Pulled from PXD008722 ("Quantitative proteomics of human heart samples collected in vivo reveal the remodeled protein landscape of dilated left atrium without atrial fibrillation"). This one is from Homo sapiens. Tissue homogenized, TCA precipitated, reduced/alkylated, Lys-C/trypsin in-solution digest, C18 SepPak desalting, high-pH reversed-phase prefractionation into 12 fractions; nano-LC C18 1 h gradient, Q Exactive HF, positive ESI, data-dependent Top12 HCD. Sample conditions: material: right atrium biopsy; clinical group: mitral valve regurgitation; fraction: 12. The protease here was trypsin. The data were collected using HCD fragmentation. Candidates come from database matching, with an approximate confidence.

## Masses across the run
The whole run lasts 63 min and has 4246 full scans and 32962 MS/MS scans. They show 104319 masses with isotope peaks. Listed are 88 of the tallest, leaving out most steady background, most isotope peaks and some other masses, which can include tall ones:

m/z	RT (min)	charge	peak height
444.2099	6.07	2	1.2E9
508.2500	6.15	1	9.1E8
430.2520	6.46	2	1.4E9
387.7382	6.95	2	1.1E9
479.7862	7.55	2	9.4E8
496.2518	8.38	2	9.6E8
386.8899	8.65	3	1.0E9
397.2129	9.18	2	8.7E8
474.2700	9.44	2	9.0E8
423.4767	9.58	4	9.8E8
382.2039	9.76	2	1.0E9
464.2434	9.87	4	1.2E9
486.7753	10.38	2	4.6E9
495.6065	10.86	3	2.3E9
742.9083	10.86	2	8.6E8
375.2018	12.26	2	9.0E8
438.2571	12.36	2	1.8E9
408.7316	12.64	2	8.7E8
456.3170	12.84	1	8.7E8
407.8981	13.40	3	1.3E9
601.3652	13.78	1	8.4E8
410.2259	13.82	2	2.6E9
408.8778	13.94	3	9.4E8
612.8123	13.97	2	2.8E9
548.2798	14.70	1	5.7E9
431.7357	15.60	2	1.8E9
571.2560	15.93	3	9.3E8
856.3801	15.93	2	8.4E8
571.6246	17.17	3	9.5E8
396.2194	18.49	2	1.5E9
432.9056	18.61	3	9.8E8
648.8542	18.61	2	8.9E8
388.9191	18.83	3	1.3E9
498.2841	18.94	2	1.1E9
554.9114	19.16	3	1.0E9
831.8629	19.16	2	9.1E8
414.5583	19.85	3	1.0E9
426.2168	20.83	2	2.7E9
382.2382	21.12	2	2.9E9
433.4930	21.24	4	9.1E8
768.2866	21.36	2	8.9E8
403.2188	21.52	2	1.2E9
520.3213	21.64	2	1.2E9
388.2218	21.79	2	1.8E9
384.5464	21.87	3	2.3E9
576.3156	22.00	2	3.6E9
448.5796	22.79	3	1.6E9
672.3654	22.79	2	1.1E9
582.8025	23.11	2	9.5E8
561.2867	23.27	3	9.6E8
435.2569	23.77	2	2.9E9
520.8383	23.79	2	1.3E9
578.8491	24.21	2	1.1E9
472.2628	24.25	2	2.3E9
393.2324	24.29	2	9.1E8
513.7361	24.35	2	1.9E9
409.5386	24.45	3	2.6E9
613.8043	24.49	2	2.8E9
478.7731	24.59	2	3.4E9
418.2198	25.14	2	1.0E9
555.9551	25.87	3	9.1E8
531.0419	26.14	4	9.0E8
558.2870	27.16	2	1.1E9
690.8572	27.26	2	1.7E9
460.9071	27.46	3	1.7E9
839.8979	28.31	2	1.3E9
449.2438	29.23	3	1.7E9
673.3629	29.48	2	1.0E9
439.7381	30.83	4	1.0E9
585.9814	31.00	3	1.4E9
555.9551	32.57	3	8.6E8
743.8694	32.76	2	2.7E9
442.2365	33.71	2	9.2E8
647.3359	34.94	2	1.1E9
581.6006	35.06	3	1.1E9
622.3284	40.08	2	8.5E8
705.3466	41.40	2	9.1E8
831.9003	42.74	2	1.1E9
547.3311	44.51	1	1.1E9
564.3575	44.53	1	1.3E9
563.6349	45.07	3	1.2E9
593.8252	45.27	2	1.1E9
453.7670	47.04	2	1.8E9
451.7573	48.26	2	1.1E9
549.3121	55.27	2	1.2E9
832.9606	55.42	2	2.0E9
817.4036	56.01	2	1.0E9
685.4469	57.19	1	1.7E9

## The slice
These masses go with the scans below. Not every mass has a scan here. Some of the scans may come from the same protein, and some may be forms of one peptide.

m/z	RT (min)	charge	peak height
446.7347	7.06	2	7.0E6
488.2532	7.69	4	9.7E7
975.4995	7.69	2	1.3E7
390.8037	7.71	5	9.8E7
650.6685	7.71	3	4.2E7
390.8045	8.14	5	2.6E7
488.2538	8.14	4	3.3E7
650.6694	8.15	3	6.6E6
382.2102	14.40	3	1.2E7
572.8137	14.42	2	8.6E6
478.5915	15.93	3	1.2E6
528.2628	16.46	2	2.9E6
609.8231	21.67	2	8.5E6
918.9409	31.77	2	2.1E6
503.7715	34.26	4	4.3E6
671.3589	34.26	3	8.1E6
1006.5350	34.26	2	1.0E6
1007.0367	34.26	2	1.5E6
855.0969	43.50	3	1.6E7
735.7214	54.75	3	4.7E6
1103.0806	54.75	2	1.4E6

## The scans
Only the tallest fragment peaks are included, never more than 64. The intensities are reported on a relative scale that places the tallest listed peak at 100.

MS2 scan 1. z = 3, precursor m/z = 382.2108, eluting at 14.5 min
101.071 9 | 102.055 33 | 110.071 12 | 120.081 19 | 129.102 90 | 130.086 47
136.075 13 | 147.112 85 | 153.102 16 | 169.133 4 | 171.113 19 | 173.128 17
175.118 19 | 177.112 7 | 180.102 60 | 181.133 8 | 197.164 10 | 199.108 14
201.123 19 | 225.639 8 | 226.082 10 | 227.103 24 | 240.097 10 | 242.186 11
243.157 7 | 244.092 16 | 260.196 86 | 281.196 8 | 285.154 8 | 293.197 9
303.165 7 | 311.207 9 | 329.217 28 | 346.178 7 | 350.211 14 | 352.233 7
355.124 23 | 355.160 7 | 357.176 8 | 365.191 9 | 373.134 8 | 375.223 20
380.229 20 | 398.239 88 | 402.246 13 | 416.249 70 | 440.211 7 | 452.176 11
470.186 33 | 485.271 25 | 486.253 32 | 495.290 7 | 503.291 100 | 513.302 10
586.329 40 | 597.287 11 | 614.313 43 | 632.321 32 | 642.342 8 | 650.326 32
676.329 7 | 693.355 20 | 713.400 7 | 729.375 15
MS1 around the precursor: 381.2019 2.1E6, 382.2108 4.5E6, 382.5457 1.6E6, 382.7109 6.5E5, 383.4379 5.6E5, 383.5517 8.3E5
Matched peaks: 129.102 y1-H2O, 398.239 b4-H2O, 260.196 y2, 147.112 y1, 416.249 b4, 130.086 y1-NH3, 614.313 y5-H2O, 102.055 imm E, 470.186 int PEQD, 632.321 y5, 486.253 y4-NH3, 329.217 b3, 485.271 y4-H2O, 227.103 int PE, 355.124 int EQD-H2O, 375.223 y3, 201.123 int SL, 173.128 int SL-CO, 244.092 int QD, 729.375 y6, 199.108 b2-NH3, 242.186 y2-H2O, 513.302 b5, 365.191 y6++, 101.071 imm Q, 311.207 b3-H2O, 357.176 int QDI, 373.134 int EQD, 642.342 b6, 495.290 b5-H2O, 355.160 int PEQ
Peptide matches:
1. KSLSPEQDIK 0.99

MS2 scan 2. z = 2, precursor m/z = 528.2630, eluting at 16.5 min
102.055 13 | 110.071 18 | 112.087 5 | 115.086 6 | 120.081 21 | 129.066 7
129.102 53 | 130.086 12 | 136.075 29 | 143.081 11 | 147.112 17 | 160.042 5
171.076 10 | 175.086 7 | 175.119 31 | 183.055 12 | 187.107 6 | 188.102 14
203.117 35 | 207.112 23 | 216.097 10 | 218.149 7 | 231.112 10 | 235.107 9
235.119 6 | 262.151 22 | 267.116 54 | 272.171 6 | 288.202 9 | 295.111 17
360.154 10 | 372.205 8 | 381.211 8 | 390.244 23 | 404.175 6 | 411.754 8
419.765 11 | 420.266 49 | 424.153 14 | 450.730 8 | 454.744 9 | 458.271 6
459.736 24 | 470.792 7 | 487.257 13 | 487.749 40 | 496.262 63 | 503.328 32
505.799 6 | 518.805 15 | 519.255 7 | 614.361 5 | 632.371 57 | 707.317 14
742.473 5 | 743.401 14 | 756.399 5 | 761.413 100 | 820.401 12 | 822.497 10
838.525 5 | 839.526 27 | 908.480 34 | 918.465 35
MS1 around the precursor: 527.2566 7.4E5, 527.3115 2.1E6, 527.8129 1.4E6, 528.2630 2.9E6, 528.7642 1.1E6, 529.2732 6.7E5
Matched peaks: 761.413 y6, 496.262 precursor-CH4SO++, 632.371 y5, 267.116 a2, 908.480 y7, 503.328 y4, 175.119 y1, 390.244 y3, 262.151 y2, 120.081 imm F, 295.111 b2, 424.153 b3, 743.401 y6-H2O, 102.055 imm E, 231.112 b2-CH4SO, 360.154 b3-CH4SO, 454.744 y7++, 372.205 y6-H2O++, 381.211 y6++, 519.255 precursor-H2O++, 112.087 imm R-NH3, 614.361 y5-H2O
Peptide matches:
1. M(+15.99)FEELKSR 0.99

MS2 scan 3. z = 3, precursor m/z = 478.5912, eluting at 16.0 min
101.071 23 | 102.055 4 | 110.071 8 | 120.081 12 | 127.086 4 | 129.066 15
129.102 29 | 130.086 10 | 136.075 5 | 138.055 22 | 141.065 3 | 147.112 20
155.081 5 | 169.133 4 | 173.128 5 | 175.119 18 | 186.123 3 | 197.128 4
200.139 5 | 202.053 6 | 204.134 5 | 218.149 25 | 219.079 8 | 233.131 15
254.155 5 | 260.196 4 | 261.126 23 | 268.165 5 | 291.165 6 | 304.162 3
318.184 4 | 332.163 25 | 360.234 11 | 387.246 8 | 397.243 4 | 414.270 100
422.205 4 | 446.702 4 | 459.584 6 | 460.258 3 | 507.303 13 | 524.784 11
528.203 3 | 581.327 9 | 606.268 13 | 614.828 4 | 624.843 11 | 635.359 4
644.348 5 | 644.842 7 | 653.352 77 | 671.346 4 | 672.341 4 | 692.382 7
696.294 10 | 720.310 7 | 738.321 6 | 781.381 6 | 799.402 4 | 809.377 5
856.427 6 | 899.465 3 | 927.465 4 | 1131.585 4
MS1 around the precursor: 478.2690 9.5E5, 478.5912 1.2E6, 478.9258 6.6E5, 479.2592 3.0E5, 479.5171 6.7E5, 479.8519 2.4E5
Matched peaks: 653.352 y13++, 101.071 a2, 175.119 y1, 129.066 b2, 507.303 y4, 120.081 imm F, 360.234 y3, 524.784 y10++, 624.843 y12++, 581.327 y11++, 692.382 y7, 644.842 y13-NH3++, 459.584 y14+++, 856.427 b10, 644.348 y13-H2O++, 254.155 y4++, 927.465 b11, 799.402 b9, 635.359 y6, 318.184 y6++, 671.346 b7, 102.055 imm E, 899.465 a11
Peptide matches:
1. GAGSIREAGGAFGKR 0.99

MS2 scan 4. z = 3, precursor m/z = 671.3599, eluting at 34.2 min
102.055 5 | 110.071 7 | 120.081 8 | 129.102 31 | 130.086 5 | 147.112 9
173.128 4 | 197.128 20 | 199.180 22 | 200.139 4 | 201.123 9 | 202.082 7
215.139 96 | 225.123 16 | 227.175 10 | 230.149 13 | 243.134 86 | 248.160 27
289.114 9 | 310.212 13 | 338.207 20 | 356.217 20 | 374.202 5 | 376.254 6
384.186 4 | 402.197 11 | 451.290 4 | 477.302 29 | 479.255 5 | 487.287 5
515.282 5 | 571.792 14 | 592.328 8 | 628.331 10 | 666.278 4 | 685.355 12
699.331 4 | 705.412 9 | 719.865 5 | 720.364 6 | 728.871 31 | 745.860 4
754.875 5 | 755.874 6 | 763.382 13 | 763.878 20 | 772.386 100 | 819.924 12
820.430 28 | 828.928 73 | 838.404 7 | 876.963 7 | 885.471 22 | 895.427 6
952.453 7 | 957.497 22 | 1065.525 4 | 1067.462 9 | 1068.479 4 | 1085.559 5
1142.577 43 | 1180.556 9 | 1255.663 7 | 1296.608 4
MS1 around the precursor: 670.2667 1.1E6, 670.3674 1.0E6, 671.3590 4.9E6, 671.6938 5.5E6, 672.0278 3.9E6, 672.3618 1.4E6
Matched peaks: 772.386 y14++, 215.139 a2, 243.134 b2, 828.928 y15++, 1142.577 y10, 129.102 y1-H2O, 728.871 y13++, 477.302 y4, 248.160 y2, 885.471 y16++, 199.180 int LI-CO, 957.497 y8, 356.217 b3, 763.878 y14-NH3++, 338.207 b3-H2O, 225.123 b2-H2O, 571.792 y10++, 230.149 y2-H2O, 763.382 y14-H2O++, 685.355 y12++, 819.924 y15-H2O++, 402.197 int LSSN, 628.331 y11++, 227.175 int LI, 289.114 int SSN, 201.123 int LS, 147.112 y1, 705.412 y6, 592.328 y5, 202.082 int SN, 1255.663 y11, 876.963 y16-NH3++, 110.071 imm H, 720.364 y13-NH3++, 376.254 y3, 130.086 y1-NH3, 719.865 y13-H2O++, 102.055 a1, 1085.559 y9, 479.255 y8++, 173.128 int LS-CO, 451.290 b4-H2O
Peptide matches:
1. ELILSSNIGQHDLDTKTK 0.99

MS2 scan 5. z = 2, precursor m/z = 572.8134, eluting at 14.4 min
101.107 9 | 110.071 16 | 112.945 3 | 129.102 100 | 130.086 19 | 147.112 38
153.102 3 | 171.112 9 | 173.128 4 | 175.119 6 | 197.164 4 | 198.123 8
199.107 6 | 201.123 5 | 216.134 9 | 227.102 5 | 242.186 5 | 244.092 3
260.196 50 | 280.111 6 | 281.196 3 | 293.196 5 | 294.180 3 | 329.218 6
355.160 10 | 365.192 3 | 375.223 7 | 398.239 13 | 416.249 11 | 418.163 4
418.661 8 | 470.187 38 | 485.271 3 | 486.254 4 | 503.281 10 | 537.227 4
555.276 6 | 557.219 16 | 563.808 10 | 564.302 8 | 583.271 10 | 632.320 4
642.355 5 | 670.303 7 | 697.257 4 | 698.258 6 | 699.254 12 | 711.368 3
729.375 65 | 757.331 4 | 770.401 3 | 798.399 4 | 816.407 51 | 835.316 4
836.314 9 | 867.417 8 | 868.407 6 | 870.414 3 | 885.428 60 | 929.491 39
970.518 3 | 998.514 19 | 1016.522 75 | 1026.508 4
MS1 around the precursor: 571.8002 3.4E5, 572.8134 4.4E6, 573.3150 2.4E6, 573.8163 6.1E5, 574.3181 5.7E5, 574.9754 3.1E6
Same neutral mass as scan 1, at another charge and at about the same time. The peaks in common include scan 1's b3, b4, y1, y2, y3, y5, y6 and y6++.
Matched peaks: 129.102 y1-H2O, 1016.522 y9, 729.375 y6, 885.428 b8, 816.407 y7, 260.196 y2, 929.491 y8, 147.112 y1, 470.187 int PEQD, 998.514 b9, 130.086 y1-NH3, 398.239 b4-H2O, 416.249 b4, 503.281 y4, 355.160 int PEQ, 583.271 int PEQDI, 563.808 precursor-H2O++, 216.134 b2, 101.107 a1, 867.417 b8-H2O, 564.302 precursor-NH3++, 198.123 b2-H2O, 375.223 y3, 868.407 b8-NH3, 199.107 b2-NH3, 329.218 b3, 227.102 int PE, 242.186 y2-H2O, 201.123 int SL, 798.399 y7-H2O, 486.254 y4-NH3, 632.320 y5, 173.128 int SL-CO, 365.192 y6++, 244.092 int QD, 770.401 b7, 970.518 a9, 485.271 y4-H2O, 711.368 y6-H2O
Peptide matches:
1. KSLSPEQDIK 0.99

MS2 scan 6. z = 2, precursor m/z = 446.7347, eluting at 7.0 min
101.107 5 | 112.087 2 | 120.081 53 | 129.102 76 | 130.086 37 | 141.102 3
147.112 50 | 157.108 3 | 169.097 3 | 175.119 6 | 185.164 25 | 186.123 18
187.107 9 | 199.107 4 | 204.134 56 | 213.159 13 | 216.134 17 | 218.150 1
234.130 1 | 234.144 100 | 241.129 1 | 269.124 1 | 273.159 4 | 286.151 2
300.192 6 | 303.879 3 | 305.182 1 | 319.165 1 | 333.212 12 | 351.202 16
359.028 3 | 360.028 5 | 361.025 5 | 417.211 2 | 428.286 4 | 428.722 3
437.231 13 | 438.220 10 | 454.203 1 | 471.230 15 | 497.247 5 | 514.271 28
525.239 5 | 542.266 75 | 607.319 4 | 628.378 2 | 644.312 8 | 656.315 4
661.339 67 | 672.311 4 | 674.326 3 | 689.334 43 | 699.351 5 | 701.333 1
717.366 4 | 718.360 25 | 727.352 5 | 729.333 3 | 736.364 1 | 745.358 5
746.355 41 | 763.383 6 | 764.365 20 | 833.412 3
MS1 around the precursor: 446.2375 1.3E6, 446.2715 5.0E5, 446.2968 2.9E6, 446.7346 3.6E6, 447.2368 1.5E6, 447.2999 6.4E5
Matched peaks: 129.102 y1-H2O, 542.266 b6, 661.339 a7, 204.134 y2, 120.081 imm F, 147.112 y1, 689.334 b7, 746.355 b8, 130.086 y1-NH3, 514.271 a6, 718.360 a8, 186.123 y2-H2O, 351.202 y3, 471.230 b5, 438.220 precursor-NH3++, 187.107 y2-NH3, 101.107 imm K, 525.239 b6-NH3, 607.319 y7, 672.311 b7-NH3, 729.333 b8-NH3, 286.151 b2, 112.087 imm R-NH3, 269.124 b2-NH3, 736.364 y8, 454.203 b5-NH3
Peptide matches:
1. REAGGAFGK 0.99

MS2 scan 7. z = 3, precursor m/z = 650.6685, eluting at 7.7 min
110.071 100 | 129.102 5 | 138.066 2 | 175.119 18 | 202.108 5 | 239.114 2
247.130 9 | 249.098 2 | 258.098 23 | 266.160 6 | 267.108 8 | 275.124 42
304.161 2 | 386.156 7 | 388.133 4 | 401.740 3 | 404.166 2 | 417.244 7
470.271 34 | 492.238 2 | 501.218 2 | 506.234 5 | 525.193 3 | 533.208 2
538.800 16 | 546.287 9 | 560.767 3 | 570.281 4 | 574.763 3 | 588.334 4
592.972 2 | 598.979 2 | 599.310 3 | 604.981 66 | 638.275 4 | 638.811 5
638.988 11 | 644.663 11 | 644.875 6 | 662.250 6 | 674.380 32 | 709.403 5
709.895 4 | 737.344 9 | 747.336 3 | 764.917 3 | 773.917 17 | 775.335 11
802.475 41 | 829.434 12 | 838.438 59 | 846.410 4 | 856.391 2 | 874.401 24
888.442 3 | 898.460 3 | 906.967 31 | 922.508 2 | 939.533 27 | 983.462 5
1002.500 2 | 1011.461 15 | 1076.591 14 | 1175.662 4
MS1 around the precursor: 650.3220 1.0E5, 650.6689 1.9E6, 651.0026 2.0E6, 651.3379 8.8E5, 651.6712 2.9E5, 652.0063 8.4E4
Matched peaks: 110.071 imm H, 604.981 y14+++, 838.438 y13++, 275.124 b2, 802.475 y6, 470.271 y7++, 674.380 y5, 906.967 y14++, 939.533 y7, 874.401 b7, 175.119 y1, 773.917 y12++, 538.800 y8++, 1011.461 b8, 1076.591 y8, 829.434 y13-H2O++, 644.663 precursor-H2O+++, 775.335 b6, 247.130 a2, 546.287 y4, 267.108 b4++, 386.156 b3-H2O, 417.244 y3, 662.250 b5, 644.875 y10++, 266.160 int HK, 506.234 b8++, 638.811 b10++, 983.462 a8, 709.403 y11++, 588.334 y9++, 846.410 a7, 1175.662 y9, 388.133 int EEE, 525.193 int HEEE, 888.442 b14++, 574.763 b9++, 898.460 y14-NH3++, 747.336 a6, 401.740 y6++, 764.917 y12-H2O++, 304.161 y2, 533.208 b4, 856.391 b7-H2O, 138.066 b2++, 404.166 b3, 922.508 y7-NH3, 501.218 int EEEI
Peptide matches:
1. HHEEEIVHHKKEIER 0.99

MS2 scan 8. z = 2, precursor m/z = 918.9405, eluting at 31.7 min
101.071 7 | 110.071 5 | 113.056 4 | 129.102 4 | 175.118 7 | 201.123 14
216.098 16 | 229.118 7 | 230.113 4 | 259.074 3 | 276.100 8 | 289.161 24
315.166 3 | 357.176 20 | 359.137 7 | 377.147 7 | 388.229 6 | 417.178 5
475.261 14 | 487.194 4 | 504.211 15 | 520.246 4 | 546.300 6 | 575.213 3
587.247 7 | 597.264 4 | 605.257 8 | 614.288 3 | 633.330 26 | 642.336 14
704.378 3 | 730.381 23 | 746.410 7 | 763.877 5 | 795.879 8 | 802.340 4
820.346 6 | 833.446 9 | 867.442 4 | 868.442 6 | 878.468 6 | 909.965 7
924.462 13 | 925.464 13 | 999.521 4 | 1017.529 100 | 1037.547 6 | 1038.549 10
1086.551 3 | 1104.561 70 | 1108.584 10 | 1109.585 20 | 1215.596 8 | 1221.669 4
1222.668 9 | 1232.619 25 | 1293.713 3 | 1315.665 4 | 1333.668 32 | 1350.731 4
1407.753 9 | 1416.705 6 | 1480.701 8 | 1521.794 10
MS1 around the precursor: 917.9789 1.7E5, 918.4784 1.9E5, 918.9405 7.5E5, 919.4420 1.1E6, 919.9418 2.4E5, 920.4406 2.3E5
Matched peaks: nothing assigned
Peptide matches: unknown

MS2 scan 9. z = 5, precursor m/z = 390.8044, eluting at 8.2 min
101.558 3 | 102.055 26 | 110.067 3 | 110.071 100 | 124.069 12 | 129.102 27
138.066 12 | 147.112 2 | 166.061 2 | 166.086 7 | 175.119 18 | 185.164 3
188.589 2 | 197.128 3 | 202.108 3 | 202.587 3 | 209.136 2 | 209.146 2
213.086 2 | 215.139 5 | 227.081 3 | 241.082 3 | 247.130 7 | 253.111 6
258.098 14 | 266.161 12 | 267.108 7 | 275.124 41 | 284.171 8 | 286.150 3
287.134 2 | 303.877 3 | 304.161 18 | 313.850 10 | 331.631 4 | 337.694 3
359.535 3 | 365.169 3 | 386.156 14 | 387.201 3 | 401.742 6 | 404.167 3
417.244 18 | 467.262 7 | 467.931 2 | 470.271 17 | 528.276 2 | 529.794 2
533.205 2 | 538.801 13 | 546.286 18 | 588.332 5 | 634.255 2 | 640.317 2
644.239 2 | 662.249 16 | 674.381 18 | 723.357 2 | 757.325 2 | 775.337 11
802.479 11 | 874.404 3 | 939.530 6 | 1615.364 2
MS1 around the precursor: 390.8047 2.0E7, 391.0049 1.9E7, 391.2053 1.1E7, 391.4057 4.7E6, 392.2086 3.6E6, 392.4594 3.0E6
Same neutral mass as scan 7, in a different charge state. Recurring here: that scan's y4, y5, y6, y6++, y7, y7++, y8++ and y9++.
Matched peaks: 110.071 imm H, 275.124 b2, 102.055 imm E, 417.244 y3, 304.161 y2, 175.119 y1, 674.381 y5, 546.286 y4, 470.271 y7++, 662.249 b5, 386.156 b3-H2O, 538.801 y8++, 266.161 int HK, 138.066 b2++, 775.337 b6, 802.479 y6, 313.850 y7+++, 247.130 a2, 267.108 b4++, 939.530 y7, 401.742 y6++, 588.332 y9++, 331.631 b5++, 202.587 b3++, 337.694 y5++, 874.404 b7, 359.535 y8+++, 387.201 precursor-H2O^5, 404.167 b3, 286.150 y2-H2O, 528.276 y4-H2O, 757.325 b6-H2O, 644.239 b5-H2O, 533.205 b4, 529.794 y8-H2O++, 287.134 y2-NH3, 634.255 a5
Peptide matches:
1. HHEEEIVHHKKEIER 0.99

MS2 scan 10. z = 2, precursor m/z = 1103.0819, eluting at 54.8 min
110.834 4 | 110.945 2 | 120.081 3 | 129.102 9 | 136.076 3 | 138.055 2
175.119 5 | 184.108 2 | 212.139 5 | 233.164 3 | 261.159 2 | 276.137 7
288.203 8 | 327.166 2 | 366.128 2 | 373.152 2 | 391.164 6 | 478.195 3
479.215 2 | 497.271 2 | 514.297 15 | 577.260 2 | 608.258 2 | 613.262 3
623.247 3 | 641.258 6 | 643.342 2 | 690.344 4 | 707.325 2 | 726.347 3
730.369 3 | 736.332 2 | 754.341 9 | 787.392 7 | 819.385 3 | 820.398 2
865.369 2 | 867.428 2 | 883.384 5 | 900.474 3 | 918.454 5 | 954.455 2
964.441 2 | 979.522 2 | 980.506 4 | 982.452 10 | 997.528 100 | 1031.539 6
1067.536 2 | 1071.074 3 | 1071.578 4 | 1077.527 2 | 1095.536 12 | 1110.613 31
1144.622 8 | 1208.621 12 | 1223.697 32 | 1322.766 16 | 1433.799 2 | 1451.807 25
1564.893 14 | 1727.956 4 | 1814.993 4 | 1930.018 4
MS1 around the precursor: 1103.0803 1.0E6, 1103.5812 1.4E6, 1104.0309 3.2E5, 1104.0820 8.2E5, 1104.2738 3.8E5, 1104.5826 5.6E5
Matched peaks: 997.528 y9, 1223.697 y11, 1110.613 y10, 1451.807 y13, 1322.766 y12, 514.297 y4, 1564.893 y14, 1095.536 b9, 1208.621 b10, 982.452 b8, 754.341 b6, 288.203 y2, 1144.622 b10-CH4SO, 787.392 y7, 276.137 b2, 1031.539 b9-CH4SO, 391.164 b3, 641.258 b5, 883.384 b7, 918.454 b8-CH4SO, 175.119 y1, 212.139 b2-CH4SO, 690.344 b6-CH4SO, 1930.018 y17, 1071.578 precursor-CH4SO++ M+1, 980.506 y9-NH3, 1814.993 y16, 1727.956 y15, 613.262 a5, 136.076 imm Y, 623.247 b5-H2O, 478.195 b4, 726.347 a6, 819.385 b7-CH4SO, 900.474 y8, 730.369 y6, 1071.074 precursor-CH4SO++, 577.260 b5-CH4SO, 1433.799 y13-H2O, 736.332 b6-H2O, 1077.527 b9-H2O, 327.166 b3-CH4SO, 954.455 a8, 979.522 y9-H2O, 479.215 int DSYI, 964.441 b8-H2O, 366.128 int DSY, 643.342 y5, 865.369 b7-H2O, 1067.536 a9, 373.152 b3-H2O, 497.271 y4-NH3
Peptide matches:
1. M(+15.99)KDSYIEVLLPLGSEPELR 0.99

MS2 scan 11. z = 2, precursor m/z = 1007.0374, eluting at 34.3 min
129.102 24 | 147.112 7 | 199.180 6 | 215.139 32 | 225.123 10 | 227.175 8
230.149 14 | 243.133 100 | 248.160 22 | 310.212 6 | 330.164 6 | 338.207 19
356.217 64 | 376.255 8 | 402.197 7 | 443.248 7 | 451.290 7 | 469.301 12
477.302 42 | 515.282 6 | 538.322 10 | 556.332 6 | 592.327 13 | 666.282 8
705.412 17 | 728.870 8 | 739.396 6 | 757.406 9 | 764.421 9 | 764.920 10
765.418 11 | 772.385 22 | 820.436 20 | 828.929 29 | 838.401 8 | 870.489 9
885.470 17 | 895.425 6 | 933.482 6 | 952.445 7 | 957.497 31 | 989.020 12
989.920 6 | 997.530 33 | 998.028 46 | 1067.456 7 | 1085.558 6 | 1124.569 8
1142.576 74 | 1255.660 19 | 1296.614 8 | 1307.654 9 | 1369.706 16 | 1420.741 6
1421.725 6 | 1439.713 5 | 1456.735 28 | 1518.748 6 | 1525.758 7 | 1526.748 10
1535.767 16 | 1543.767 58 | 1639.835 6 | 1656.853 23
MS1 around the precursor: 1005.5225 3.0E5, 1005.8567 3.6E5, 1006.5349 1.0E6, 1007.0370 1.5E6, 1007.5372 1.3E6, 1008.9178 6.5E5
Matched peaks: 243.133 b2, 1142.576 y10, 356.217 b3, 1543.767 y14, 998.028 precursor-NH3++, 477.302 y4, 997.530 precursor-H2O++, 215.139 a2, 957.497 y8, 828.929 y15++, 1456.735 y13, 129.102 y1-H2O, 1656.853 y15, 248.160 y2, 772.385 y14++, 820.436 y7, 1255.660 y11, 338.207 b3-H2O, 885.470 y16++, 705.412 y6, 1369.706 y12, 1535.767 b14, 230.149 y2-H2O, 592.327 y5, 469.301 b4, 225.123 b2-H2O, 1526.748 y14-NH3, 538.322 b5-H2O, 757.406 b7, 870.489 b8, 1307.654 b12, 728.870 y13++, 376.255 y3, 1124.569 y10-H2O, 227.175 int LI, 147.112 y1, 1525.758 y14-H2O, 451.290 b4-H2O, 402.197 int LSSN, 1639.835 y15-NH3, 1420.741 b13, 933.482 b17++, 556.332 b5, 1085.558 y9, 199.180 int LI-CO, 739.396 b7-H2O, 1518.748 b14-NH3, 330.164 int LDT, 1439.713 y13-NH3
Peptide matches:
1. ELILSSNIGQHDLDTKTK at M+1 0.99

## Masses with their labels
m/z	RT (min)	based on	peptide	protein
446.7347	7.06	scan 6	REAGGAFGK	ATP5IF1
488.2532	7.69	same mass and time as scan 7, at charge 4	HHEEEIVHHKKEIER	ATP5IF1
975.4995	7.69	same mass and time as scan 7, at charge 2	HHEEEIVHHKKEIER	ATP5IF1
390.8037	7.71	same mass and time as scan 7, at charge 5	HHEEEIVHHKKEIER	ATP5IF1
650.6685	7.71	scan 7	HHEEEIVHHKKEIER	ATP5IF1
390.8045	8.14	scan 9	HHEEEIVHHKKEIER	ATP5IF1
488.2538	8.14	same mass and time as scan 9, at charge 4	HHEEEIVHHKKEIER	ATP5IF1
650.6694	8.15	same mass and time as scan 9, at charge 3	HHEEEIVHHKKEIER	ATP5IF1
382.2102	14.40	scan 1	KSLSPEQDIK	ACOT9
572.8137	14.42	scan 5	KSLSPEQDIK	ACOT9
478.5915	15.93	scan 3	GAGSIREAGGAFGKR	ATP5IF1
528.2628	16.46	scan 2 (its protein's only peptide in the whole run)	M(+15.99)FEELKSR	CLEC3B (rests on one peptide)
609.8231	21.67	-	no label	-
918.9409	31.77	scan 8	no label	-
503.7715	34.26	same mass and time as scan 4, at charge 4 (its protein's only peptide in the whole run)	ELILSSNIGQHDLDTKTK	MTIF3 (rests on one peptide)
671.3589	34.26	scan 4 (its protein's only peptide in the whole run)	ELILSSNIGQHDLDTKTK	MTIF3 (rests on one peptide)
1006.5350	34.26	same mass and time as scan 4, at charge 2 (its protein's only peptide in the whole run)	ELILSSNIGQHDLDTKTK	MTIF3 (rests on one peptide)
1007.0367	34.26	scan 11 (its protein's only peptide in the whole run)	ELILSSNIGQHDLDTKTK at M+1	MTIF3 (rests on one peptide)
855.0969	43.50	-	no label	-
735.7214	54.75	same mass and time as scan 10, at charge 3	M(+15.99)KDSYIEVLLPLGSEPELR	ACOT9
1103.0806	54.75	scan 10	M(+15.99)KDSYIEVLLPLGSEPELR	ACOT9

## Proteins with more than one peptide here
- Scans 1, 5 and 10: 2 peptides of Acyl-coenzyme A thioesterase 9, mitochondrial (ACOT9, Q9Y305). These scans cover residues 83-101 and 157-166 of its 439 residues.
- Scans 3, 6, 7 and 9: 3 peptides of ATPase inhibitor, mitochondrial (ATP5IF1, Q9UII2). These scans cover residues 36-50 and 73-87 of its 106 residues.